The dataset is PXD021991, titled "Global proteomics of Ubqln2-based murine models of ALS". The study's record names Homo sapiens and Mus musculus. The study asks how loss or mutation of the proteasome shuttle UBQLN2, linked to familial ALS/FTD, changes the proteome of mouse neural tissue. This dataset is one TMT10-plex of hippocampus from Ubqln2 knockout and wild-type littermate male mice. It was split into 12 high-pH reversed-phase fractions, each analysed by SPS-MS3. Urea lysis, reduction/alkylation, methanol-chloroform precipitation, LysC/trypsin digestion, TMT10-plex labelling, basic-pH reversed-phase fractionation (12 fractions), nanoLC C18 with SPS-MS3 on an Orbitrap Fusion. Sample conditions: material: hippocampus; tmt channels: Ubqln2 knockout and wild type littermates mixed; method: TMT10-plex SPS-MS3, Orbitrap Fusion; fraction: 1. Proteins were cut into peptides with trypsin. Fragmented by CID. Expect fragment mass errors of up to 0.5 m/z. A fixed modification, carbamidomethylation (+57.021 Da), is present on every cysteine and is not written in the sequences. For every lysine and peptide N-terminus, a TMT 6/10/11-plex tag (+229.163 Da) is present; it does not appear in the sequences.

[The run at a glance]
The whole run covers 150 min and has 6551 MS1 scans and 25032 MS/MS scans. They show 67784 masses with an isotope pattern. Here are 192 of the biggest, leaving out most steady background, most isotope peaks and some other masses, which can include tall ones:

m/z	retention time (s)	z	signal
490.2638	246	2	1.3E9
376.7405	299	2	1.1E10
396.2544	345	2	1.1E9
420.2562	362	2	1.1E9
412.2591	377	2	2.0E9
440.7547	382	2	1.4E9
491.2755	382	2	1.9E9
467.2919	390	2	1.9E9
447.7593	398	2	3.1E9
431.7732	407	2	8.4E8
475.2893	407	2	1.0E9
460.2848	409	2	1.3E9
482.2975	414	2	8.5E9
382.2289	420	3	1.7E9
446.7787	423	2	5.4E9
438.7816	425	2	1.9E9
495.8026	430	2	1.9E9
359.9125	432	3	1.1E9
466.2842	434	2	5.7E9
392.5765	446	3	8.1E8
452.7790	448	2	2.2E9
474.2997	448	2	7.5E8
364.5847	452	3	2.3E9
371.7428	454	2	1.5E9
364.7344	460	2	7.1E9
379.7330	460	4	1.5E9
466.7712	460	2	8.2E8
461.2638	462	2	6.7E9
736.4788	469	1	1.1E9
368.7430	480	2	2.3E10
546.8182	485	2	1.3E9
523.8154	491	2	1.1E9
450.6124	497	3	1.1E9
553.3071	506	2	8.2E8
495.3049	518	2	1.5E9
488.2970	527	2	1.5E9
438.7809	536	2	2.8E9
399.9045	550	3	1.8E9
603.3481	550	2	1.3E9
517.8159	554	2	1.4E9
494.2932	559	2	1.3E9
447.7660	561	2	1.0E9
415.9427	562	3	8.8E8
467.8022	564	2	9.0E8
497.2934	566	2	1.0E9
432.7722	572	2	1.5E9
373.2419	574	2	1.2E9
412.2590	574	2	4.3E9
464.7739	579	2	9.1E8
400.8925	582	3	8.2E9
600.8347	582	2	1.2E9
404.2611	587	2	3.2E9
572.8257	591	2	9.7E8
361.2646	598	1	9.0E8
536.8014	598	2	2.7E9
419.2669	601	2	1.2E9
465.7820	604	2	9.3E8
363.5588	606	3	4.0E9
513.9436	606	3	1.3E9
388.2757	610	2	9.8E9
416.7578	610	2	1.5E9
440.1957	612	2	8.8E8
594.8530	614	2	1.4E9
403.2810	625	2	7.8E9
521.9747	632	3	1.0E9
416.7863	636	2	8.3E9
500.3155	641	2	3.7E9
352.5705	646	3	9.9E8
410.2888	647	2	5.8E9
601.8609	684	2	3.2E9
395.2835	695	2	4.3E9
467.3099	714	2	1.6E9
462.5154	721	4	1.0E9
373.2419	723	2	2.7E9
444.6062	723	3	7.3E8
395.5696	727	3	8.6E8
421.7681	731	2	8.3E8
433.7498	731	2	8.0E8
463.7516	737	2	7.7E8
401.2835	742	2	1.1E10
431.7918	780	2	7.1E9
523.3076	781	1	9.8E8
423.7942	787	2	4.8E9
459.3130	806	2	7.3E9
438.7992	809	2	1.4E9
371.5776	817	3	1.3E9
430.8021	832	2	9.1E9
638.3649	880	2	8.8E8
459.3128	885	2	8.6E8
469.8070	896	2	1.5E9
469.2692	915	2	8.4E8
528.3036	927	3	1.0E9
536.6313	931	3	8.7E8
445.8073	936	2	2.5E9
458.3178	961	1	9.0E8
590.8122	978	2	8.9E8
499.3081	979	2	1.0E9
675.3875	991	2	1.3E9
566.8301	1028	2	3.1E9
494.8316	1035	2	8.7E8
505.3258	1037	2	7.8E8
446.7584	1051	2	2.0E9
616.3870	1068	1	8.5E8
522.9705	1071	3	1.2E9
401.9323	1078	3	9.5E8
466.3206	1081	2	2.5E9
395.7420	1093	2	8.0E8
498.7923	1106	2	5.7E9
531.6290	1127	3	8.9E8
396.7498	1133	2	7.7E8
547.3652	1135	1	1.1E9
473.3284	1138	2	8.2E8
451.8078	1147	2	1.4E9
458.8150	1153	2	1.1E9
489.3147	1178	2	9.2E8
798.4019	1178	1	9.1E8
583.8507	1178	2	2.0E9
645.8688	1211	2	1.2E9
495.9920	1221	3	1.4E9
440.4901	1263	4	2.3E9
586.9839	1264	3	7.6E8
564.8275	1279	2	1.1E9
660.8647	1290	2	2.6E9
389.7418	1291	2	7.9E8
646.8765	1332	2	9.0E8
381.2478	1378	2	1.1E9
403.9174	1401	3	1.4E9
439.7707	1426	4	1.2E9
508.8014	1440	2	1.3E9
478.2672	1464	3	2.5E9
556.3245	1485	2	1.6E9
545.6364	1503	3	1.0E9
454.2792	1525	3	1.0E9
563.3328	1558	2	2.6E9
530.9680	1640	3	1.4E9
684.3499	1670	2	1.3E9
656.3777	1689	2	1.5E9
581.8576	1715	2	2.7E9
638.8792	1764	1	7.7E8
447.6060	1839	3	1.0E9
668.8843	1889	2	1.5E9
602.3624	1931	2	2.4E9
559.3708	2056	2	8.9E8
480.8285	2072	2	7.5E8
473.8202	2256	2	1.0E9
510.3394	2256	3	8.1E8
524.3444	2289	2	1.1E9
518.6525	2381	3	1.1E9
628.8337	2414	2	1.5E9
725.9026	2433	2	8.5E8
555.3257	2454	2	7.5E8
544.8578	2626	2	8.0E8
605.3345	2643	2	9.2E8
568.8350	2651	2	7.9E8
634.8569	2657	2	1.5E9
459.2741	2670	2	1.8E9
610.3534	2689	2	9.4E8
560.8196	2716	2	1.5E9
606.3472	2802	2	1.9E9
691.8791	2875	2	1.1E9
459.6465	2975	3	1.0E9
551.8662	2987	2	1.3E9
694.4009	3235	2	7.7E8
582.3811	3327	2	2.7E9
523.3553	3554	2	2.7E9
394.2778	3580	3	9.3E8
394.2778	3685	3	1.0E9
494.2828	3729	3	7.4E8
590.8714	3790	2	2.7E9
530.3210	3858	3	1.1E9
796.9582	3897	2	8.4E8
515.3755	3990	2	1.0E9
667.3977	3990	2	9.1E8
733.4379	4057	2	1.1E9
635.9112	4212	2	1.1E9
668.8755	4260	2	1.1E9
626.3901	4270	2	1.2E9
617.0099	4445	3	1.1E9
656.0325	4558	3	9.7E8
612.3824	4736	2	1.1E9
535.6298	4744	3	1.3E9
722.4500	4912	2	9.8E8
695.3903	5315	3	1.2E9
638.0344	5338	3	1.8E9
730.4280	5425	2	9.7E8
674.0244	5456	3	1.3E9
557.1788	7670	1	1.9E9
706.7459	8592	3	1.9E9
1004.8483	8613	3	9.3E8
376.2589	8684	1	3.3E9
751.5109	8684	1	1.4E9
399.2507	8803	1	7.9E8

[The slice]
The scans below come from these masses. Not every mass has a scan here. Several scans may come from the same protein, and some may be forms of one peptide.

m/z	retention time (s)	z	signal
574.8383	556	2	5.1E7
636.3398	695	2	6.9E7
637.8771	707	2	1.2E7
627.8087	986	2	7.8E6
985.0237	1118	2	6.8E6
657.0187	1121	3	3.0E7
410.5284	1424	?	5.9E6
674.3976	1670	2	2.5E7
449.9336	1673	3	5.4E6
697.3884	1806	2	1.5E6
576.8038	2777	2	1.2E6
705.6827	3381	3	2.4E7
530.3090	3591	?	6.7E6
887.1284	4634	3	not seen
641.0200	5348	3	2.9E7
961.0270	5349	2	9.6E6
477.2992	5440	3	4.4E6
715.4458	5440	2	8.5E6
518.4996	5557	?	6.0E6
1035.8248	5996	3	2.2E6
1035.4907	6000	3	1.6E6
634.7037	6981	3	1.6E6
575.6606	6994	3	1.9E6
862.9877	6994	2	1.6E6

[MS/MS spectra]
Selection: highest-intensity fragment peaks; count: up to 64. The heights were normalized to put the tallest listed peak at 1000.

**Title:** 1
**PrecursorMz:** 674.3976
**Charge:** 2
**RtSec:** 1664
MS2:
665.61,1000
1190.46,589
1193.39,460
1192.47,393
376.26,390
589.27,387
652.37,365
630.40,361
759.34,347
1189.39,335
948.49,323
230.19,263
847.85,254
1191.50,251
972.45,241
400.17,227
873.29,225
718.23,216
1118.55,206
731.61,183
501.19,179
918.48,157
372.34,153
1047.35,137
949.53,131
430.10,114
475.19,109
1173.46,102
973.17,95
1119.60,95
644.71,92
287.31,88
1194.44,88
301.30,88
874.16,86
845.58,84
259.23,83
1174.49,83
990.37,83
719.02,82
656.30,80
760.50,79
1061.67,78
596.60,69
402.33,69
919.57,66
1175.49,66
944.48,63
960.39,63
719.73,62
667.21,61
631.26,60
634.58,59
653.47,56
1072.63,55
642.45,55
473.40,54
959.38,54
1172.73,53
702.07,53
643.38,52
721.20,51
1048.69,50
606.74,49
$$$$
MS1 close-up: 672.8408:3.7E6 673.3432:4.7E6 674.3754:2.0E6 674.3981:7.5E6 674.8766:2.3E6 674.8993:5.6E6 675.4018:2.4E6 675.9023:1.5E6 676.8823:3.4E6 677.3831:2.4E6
Top candidate: GLTEENVK
Confidence in the match: confident, 99%
Source protein: Phosphatidylinositol 3,4,5-trisphosphate-dependent Rac exchanger 1 protein (Prex1, Q69ZK0) (or a close relative)
Fragment ions: {"y1": 376.26, "y2": 475.19, "y3": 589.27, "y4": 718.23, "y6": 948.49, "y7": 1061.67, "b1": 287.31, "b2": 400.17, "b3": 501.19, "b4": 630.40, "b5": 759.34, "b6": 873.29, "b7": 972.45, "a1": 259.23, "a2": 372.34, "a3": 473.40, "a7": 944.48, "p-H2O 2+": 665.61, "b4 isotope": 631.26, "b5 isotope": 760.50, "b6 isotope": 874.16, "y6 isotope": 949.53}

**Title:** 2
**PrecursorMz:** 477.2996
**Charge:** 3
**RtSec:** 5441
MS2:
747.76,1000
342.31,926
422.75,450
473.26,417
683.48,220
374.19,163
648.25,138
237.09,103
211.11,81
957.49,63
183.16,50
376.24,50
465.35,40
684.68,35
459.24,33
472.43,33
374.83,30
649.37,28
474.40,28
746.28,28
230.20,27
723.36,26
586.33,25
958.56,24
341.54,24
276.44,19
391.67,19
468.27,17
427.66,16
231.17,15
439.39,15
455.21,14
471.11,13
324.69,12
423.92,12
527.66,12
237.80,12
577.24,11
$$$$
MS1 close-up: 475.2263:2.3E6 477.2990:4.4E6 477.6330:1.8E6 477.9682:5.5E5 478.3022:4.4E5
Top candidate: EAFAVPLPK
Confidence in the match: confident, 99%
Source protein: UPF0415 protein C7orf25 homolog (Q91WD4)
Fragment ions: {"y1": 376.24, "y2": 473.26, "y2 2+": 237.09, "y3": 586.33, "y4": 683.48, "y4 2+": 342.31, "b3": 577.24, "b4": 648.25, "b5 2+": 374.19, "b6 2+": 422.75, "b7": 957.49, "y2 isotope": 474.40, "b4 isotope": 649.37, "b7 isotope": 958.56}

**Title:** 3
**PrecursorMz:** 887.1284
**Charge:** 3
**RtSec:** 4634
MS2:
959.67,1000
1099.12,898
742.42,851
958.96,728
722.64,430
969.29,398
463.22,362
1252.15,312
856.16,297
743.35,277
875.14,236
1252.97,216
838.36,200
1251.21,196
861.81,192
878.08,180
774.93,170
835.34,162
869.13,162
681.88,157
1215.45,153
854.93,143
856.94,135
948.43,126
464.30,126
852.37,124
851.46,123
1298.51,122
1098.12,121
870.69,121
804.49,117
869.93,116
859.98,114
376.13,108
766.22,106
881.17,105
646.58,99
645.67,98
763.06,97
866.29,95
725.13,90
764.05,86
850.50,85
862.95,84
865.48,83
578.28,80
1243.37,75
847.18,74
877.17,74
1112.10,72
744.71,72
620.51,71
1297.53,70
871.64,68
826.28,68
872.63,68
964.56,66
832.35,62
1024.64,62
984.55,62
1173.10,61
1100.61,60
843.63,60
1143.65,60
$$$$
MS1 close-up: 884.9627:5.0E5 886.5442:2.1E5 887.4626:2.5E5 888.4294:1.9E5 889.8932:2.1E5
Top candidate: no reliable match

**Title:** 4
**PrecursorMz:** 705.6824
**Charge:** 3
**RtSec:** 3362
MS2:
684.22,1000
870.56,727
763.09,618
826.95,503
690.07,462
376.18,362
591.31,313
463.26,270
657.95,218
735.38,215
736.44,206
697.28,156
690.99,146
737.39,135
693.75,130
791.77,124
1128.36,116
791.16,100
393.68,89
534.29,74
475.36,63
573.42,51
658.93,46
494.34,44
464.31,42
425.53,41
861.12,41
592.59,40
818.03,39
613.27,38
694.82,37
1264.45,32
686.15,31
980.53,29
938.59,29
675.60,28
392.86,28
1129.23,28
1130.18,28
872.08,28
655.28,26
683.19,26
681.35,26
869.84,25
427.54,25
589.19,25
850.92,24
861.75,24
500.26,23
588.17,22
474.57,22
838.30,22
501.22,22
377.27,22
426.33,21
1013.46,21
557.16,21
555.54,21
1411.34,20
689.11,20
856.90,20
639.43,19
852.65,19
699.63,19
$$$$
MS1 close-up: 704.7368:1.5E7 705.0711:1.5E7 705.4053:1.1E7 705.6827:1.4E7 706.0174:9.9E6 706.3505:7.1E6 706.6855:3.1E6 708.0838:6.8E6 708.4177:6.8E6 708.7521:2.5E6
Top candidate: M[+15.9949]SDSMDTDPSVLGASK
Confidence in the match: probable, 90%
Other possibilities: MSDSM[+15.9949]DTDPSVLGASK - unlikely, 5%
These differ only in where the modification sits.
Source protein: Ras-related protein Rab-3B (Rab3b, Q9CZT8)
Fragment ions for the first candidate: {"y1": 376.18, "y2": 463.26, "y3": 534.29, "y4": 591.31, "y8 2+": 494.34, "y15 2+": 869.84, "b7": 1013.46, "b8": 1128.36, "b9 2+": 613.27, "b12 2+": 763.09, "b13 2+": 791.77, "b15 2+": 870.56, "b11-H2O 2+": 697.28, "b8 isotope": 1129.23}

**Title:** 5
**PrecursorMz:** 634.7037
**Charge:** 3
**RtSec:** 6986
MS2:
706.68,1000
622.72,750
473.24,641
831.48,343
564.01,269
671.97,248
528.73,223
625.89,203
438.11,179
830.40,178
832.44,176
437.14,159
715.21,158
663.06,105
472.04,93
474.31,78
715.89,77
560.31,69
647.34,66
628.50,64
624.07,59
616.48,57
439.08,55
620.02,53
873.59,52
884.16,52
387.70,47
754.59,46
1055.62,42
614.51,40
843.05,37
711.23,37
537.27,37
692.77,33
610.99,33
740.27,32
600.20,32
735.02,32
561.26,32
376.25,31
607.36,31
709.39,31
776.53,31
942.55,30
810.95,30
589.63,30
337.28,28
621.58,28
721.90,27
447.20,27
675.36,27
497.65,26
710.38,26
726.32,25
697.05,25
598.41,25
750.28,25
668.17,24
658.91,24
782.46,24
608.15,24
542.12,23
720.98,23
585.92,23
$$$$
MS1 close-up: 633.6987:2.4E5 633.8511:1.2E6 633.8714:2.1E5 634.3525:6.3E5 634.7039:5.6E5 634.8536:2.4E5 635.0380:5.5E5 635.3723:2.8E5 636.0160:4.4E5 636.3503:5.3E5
Top candidate: SVNEILGLAESSPK
Confidence in the match: confident, 99%
Source protein: Caspase activity and apoptosis inhibitor 1 (Caap1, Q8VDY9)
Fragment ions: {"y1": 376.25, "y2": 473.24, "y3": 560.31, "y4": 647.34, "y5": 776.53, "y10 2+": 622.72, "b8": 1055.62, "b8 2+": 528.73, "b9 2+": 564.01, "b11 2+": 671.97, "b12 2+": 715.21, "y6-NH3": 830.40, "b11-H2O 2+": 663.06, "b12-H2O 2+": 706.68, "b7 2+ or y7-H2O 2+": 472.04, "y2 isotope": 474.31, "y3 isotope": 561.26}

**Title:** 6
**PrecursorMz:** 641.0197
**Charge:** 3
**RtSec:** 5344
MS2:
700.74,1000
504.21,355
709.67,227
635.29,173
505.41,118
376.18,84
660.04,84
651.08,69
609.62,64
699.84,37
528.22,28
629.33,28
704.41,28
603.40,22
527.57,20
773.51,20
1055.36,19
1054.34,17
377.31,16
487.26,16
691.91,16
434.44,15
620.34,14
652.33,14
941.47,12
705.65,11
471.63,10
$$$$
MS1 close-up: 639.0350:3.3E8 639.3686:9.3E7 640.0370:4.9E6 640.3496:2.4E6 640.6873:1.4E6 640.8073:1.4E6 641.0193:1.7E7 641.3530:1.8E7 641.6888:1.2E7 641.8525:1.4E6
Top candidate: NGTYEFLYTVQK
Confidence in the match: confident, 99%
Source protein: Tripartite motif-containing protein 2 (Trim2, Q9ESN6)
Fragment ions: {"y1": 376.18, "y2": 504.21, "y3": 603.40, "y4": 704.41, "y8 2+": 629.33, "b6": 941.47, "b7 2+": 528.22, "b8 2+": 609.62, "b9 2+": 660.04, "b10 2+": 709.67, "b10-H2O 2+": 700.74, "p-H2O 3+": 635.29, "y1 isotope": 377.31, "y2 isotope": 505.41}

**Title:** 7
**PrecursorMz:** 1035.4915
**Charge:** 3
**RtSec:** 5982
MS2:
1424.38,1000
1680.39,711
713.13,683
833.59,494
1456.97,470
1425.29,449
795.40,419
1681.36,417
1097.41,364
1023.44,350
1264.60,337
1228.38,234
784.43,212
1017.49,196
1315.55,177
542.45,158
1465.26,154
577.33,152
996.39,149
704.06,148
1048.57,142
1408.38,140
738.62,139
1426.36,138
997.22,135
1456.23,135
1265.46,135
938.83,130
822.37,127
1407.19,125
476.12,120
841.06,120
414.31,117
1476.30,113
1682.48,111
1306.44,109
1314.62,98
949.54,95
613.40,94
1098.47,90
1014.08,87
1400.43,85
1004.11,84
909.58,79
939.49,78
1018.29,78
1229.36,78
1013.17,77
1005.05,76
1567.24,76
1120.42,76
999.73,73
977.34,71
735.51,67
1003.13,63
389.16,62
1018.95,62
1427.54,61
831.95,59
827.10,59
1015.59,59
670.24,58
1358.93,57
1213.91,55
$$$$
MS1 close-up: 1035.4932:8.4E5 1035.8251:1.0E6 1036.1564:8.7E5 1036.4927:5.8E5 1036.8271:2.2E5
Top candidate: AIQAGYSQDDECIPVMTSSNMTSTIR
Confidence in the match: confident, 99%
Source protein: Disks large-associated protein 2 (Dlgap2, Q8BJ42)
Fragment ions: {"y3": 389.16, "y4": 476.12, "y5": 577.33, "y7": 822.37, "y8": 909.58, "y9": 996.39, "y10": 1097.41, "y11": 1228.38, "y13": 1424.38, "y13 2+": 713.13, "b2": 414.31, "b3": 542.45, "b4": 613.40, "b5": 670.24, "b6": 833.59, "b8": 1048.57, "b12 2+": 784.43, "b13 2+": 841.06, "b15 2+": 938.83, "b21 2+": 1264.60, "b22 2+": 1315.55, "b23 2+": 1358.93, "b13-H2O 2+": 831.95, "b25-H2O 2+": 1456.97, "y11 isotope": 1229.36, "y13 isotope": 1425.29}

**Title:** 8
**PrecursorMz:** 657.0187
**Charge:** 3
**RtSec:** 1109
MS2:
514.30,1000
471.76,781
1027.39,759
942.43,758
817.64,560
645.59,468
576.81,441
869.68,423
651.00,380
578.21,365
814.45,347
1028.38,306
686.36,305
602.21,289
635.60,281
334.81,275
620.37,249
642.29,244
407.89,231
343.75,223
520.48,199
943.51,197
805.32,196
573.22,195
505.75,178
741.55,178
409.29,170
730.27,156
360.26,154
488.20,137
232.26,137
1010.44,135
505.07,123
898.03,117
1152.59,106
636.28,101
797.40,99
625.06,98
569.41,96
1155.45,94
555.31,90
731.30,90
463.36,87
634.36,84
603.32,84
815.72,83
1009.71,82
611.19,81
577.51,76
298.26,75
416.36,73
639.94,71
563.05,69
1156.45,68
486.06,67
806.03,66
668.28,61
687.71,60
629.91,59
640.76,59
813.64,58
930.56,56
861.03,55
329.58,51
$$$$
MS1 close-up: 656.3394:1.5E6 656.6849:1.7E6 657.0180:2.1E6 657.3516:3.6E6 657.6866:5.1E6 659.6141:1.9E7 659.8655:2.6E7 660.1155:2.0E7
Top candidate: QQSLQQPLSQNQQGR
Confidence in the match: confident, 99%
Source protein: Isoform 4 of Synaptotagmin-7 (Syt7, Q9R0N7-4) (or a close relative)
Fragment ions: {"y3": 360.26, "y4": 488.20, "y5": 602.21, "y6": 730.27, "y7 2+": 409.29, "y8": 930.56, "y9": 1027.39, "y9 2+": 514.30, "y10": 1155.45, "y10 2+": 578.21, "y11 2+": 642.29, "b3": 573.22, "b4": 686.36, "b4 2+": 343.75, "b5": 814.45, "b6": 942.43, "b6 2+": 471.76, "b7 2+": 520.48, "b8": 1152.59, "b8 2+": 576.81, "b9 2+": 620.37, "b11 2+": 741.55, "b12 2+": 805.32, "b13 2+": 869.68, "b14 2+": 898.03, "y9-NH3": 1010.44, "y10-H2O 2+": 569.41, "b3-H2O": 555.31, "b4-H2O": 668.28, "b5-NH3 or y14-H2O 2+": 797.40, "p-H2O 3+": 651.00, "y5 isotope": 603.32, "y6 isotope": 731.30, "b6 isotope": 943.51, "y9 isotope": 1028.38, "y10 isotope": 1156.45}

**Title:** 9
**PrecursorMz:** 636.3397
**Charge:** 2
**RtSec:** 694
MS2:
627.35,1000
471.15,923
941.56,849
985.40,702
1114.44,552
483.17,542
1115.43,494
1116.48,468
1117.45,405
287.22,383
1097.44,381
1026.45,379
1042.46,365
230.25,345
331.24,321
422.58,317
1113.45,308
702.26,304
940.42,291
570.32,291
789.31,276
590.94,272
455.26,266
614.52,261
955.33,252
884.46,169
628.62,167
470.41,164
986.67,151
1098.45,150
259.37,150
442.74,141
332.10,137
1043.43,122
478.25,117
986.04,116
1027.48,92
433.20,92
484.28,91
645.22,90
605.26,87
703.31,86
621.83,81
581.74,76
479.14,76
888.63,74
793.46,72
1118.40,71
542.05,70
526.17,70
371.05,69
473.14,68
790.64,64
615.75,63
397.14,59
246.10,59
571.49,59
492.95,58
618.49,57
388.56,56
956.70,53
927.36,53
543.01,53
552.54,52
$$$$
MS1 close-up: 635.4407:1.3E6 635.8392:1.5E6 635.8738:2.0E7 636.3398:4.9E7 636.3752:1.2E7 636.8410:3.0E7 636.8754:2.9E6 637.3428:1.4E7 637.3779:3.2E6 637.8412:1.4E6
Top candidate: GPVSGPCAAAR
Confidence in the match: confident, 99%
Source protein: Phosphatidylinositol 3,4,5-trisphosphate-dependent Rac exchanger 1 protein (Prex1, Q69ZK0)
Fragment ions: {"y2": 246.10, "y6": 645.22, "y7": 702.26, "y8": 789.31, "y10": 985.40, "b1": 287.22, "b3": 483.17, "b4": 570.32, "b7": 884.46, "b8": 955.33, "b9": 1026.45, "b10": 1097.44, "y4-NH3": 371.05, "a3": 455.26, "a8": 927.36, "b3 isotope": 484.28, "b4 isotope": 571.49, "y7 isotope": 703.31, "b9 isotope": 1027.48, "b10 isotope": 1098.45}

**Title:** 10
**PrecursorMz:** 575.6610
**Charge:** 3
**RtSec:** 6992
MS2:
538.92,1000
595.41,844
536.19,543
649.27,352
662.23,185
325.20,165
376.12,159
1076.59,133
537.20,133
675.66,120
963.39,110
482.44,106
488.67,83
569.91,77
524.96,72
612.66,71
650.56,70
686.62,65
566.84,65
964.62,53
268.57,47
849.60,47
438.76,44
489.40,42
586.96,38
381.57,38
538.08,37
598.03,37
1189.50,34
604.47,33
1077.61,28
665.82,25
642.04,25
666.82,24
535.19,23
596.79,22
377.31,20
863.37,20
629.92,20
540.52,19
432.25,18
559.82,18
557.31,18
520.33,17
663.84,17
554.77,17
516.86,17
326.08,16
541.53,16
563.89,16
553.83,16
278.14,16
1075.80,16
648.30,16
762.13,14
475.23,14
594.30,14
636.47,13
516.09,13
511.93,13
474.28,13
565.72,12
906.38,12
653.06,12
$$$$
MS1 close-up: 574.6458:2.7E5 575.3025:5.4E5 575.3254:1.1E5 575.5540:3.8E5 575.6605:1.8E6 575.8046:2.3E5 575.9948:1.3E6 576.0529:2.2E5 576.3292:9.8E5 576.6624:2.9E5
Top candidate: EDLVYNIICK
Confidence in the match: confident, 99%
Source protein: Ephrin type-B receptor 2 (Ephb2, P54763)
Fragment ions: {"y1": 376.12, "y2": 536.19, "y2 2+": 268.57, "y3": 649.27, "y3 2+": 325.20, "y4 2+": 381.57, "y5 2+": 438.76, "b6": 963.39, "b6 2+": 482.44, "b7": 1076.59, "b7 2+": 538.92, "b8": 1189.50, "b8 2+": 595.41, "b9 2+": 675.66, "y1 isotope": 377.31, "y2 isotope": 537.20, "b7 isotope": 1077.61}

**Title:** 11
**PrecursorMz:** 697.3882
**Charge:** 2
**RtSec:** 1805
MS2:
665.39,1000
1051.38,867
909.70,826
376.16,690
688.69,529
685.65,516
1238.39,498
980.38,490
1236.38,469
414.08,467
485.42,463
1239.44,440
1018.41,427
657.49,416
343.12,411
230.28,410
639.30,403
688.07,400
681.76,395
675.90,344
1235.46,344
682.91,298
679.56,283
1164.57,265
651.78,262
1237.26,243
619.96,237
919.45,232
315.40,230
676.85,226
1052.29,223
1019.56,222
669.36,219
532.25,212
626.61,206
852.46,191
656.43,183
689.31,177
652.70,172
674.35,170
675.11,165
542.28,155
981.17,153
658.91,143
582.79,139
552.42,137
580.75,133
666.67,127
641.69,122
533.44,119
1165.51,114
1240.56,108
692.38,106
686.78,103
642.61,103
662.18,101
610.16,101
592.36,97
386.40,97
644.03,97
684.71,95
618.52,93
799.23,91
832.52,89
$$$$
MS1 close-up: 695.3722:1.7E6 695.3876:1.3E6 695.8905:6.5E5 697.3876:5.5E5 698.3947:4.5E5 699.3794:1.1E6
Top candidate: LAAGCCGVK
Confidence in the match: confident, 99%
Source protein: AMMECR1-like protein (Ammecr1l, Q8JZZ6)
Fragment ions: {"y1": 376.16, "y3": 532.25, "y4": 692.38, "y5": 852.46, "y7": 980.38, "y8": 1051.38, "b1": 343.12, "b2": 414.08, "b3": 485.42, "b4": 542.28, "b7": 919.45, "b8": 1018.41, "p-H2O 2+": 688.07, "b8 isotope": 1019.56, "y8 isotope": 1052.29}

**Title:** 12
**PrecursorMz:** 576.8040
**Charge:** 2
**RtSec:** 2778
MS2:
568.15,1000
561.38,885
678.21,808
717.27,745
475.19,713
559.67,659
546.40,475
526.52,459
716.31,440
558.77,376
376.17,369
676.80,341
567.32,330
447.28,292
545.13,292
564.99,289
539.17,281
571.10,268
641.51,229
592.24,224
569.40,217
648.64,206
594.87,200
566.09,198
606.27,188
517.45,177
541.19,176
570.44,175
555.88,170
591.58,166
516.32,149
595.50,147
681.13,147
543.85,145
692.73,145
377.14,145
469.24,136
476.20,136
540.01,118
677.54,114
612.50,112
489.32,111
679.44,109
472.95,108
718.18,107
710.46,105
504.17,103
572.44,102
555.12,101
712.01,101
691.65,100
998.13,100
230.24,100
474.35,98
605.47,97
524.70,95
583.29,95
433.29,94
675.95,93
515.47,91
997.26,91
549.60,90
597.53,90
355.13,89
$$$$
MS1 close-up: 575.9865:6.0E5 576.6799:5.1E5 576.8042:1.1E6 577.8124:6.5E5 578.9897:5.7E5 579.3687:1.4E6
Top candidate: unidentified

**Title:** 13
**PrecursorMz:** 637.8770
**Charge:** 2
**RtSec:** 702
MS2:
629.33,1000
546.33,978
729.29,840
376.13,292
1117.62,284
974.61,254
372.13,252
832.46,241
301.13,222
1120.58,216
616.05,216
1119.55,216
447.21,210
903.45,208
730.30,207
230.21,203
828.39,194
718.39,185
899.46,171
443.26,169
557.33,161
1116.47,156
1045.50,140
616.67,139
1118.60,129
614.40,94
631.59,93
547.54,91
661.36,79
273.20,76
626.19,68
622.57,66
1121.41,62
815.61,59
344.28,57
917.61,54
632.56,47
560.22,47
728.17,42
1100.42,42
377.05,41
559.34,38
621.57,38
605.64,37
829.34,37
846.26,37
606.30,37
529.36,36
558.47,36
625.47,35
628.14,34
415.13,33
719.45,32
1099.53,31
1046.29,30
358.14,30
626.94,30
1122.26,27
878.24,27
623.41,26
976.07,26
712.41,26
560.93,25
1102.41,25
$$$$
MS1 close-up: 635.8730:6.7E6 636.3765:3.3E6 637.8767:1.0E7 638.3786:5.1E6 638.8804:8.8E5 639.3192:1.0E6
Top candidate: AAANGDVAK
Confidence in the match: confident, 99%
Source protein: E3 ubiquitin-protein ligase MIB1 (Mib1, Q80SY4)
Fragment ions: {"y1": 376.13, "y2": 447.21, "y3": 546.33, "y4": 661.36, "y5": 718.39, "y6": 832.46, "y7": 903.45, "y8": 974.61, "b1": 301.13, "b2": 372.13, "b3": 443.26, "b4": 557.33, "b5": 614.40, "b6": 729.29, "b7": 828.39, "b8": 899.46, "y1-H2O": 358.14, "b6-NH3": 712.41, "a1": 273.20, "a2": 344.28, "y1 isotope": 377.05, "b4 isotope": 558.47, "y5 isotope": 719.45, "b6 isotope": 730.30, "b7 isotope": 829.34}

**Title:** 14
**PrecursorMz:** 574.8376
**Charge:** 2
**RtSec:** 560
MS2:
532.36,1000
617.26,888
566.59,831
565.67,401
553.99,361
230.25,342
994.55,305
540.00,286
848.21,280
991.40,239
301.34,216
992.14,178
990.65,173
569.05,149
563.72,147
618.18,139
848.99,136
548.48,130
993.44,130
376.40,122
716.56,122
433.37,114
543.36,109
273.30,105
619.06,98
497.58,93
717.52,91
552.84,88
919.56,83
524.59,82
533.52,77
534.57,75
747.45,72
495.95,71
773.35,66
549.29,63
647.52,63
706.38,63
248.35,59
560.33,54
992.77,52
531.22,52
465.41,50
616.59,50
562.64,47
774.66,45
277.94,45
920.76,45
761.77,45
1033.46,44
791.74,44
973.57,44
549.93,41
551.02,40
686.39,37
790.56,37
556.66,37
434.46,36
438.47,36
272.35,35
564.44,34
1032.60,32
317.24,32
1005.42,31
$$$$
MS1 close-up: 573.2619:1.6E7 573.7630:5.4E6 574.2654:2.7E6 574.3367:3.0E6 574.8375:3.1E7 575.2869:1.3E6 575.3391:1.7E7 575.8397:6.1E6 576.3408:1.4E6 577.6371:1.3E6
Top candidate: ASNDVGK
Confidence in the match: confident, 99%
Source protein: Mast/stem cell growth factor receptor Kit (Kit, P05532)
Fragment ions: {"y1": 376.40, "y2": 433.37, "y3": 532.36, "y4": 647.52, "b1": 301.34, "b4": 617.26, "b5": 716.56, "b6": 773.35, "a1": 273.30, "p-H2O 2+": 565.67, "y2 isotope": 434.46, "y3 isotope": 533.52, "b4 isotope": 618.18}

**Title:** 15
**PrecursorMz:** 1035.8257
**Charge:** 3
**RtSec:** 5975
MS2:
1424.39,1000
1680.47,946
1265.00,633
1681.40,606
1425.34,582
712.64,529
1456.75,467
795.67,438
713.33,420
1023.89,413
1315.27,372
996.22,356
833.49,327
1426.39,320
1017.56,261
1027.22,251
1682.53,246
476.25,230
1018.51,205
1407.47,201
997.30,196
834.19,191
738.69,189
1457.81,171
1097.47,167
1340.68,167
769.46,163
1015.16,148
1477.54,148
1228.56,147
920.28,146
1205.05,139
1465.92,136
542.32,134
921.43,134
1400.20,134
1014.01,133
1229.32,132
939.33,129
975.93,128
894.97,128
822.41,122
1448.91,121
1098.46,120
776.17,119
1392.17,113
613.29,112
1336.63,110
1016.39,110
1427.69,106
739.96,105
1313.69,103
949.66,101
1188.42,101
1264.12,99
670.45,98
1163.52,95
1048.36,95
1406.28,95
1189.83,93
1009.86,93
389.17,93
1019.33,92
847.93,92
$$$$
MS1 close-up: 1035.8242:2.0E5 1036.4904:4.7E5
Top candidate: AIQAGYSQDDECIPVMTSSNMTSTIR via the M+1 peak
Confidence in the match: confident, 99%
Source protein: Disks large-associated protein 2 (Dlgap2, Q8BJ42)
Fragment ions: {"y3": 389.17, "y4": 476.25, "y7": 822.41, "y9": 996.22, "y10": 1097.47, "y11": 1228.56, "y13": 1424.39, "y13 2+": 712.64, "y14 2+": 769.46, "b3": 542.32, "b4": 613.29, "b6": 833.49, "b7": 920.28, "b8": 1048.36, "b9": 1163.52, "b11": 1407.47, "b13": 1680.47, "b15 2+": 939.33, "b21 2+": 1265.00, "b22 2+": 1315.27, "b25 2+": 1465.92, "b20-H2O 2+": 1189.83, "b24-H2O 2+": 1400.20, "b25-H2O 2+": 1456.75, "y9 isotope": 997.30, "y13 isotope": 1425.34, "b13 isotope": 1681.40}

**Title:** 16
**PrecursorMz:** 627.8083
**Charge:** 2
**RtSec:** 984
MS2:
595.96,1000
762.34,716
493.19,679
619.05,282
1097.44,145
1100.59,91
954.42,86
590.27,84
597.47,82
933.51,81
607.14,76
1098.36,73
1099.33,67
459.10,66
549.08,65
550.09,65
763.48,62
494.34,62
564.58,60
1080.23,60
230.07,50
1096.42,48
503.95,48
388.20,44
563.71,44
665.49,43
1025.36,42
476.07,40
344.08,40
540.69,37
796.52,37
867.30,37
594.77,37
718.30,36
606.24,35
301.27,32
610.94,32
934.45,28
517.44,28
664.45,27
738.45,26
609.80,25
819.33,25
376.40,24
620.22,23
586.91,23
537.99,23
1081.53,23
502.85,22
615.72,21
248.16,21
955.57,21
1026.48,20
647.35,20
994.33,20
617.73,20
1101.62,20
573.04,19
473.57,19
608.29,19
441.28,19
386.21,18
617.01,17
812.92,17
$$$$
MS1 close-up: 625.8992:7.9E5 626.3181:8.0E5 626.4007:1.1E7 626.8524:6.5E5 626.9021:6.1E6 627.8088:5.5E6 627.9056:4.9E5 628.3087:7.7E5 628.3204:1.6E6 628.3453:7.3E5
Top candidate: ASAMGDGNFR
Confidence in the match: confident, 99%
Source protein: C2 domain-containing protein 5 (C2cd5, Q7TPS5)
Fragment ions: {"y4": 493.19, "y8": 867.30, "y9": 954.42, "b1": 301.27, "b2": 388.20, "b4": 590.27, "b6": 762.34, "b7": 819.33, "b8": 933.51, "b3-H2O": 441.28, "p-H2O 2+": 619.05, "y4 isotope": 494.34, "b6 isotope": 763.48, "b8 isotope": 934.45, "y9 isotope": 955.57}

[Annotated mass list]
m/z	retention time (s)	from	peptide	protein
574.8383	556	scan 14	ASNDVGK	Kit
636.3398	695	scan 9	GPVSGPCAAAR	Prex1
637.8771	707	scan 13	AAANGDVAK	Mib1
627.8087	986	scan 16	ASAMGDGNFR	C2cd5
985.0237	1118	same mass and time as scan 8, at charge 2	QQSLQQPLSQNQQGR	Syt7 (or a close relative)
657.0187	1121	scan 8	QQSLQQPLSQNQQGR	Syt7 (or a close relative)
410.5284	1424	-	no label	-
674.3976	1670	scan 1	GLTEENVK	Prex1 (or a close relative)
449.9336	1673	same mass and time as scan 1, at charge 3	GLTEENVK	Prex1 (or a close relative)
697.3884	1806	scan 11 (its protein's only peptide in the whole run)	LAAGCCGVK	Ammecr1l (rests on one peptide)
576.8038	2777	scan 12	no label	-
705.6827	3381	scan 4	M[+15.9949]SDSMDTDPSVLGASK (site uncertain)	Rab3b
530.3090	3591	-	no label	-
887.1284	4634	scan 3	no label	-
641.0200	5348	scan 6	NGTYEFLYTVQK	Trim2
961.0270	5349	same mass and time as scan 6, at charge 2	NGTYEFLYTVQK	Trim2
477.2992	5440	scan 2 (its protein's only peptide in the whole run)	EAFAVPLPK	UPF0415 protein C7orf25 homolog (Q91WD4) (rests on one peptide)
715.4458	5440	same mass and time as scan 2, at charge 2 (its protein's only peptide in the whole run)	EAFAVPLPK	UPF0415 protein C7orf25 homolog (Q91WD4) (rests on one peptide)
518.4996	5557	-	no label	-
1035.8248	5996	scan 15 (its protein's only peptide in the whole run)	AIQAGYSQDDECIPVMTSSNMTSTIR via the M+1 peak	Dlgap2 (rests on one peptide)
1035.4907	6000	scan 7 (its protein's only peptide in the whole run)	AIQAGYSQDDECIPVMTSSNMTSTIR	Dlgap2 (rests on one peptide)
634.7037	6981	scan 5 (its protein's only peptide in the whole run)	SVNEILGLAESSPK	Caap1 (rests on one peptide)
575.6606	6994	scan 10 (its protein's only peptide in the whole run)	EDLVYNIICK	Ephb2 (rests on one peptide)
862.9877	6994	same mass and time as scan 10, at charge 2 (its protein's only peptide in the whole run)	EDLVYNIICK	Ephb2 (rests on one peptide)

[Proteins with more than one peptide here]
- Scans 1 and 9: 2 peptides of Phosphatidylinositol 3,4,5-trisphosphate-dependent Rac exchanger 1 protein (Prex1, Q69ZK0). These scans cover residues 26-36 and 85-92 of its 1650 residues. 1 of the peptides could also come from a close relative.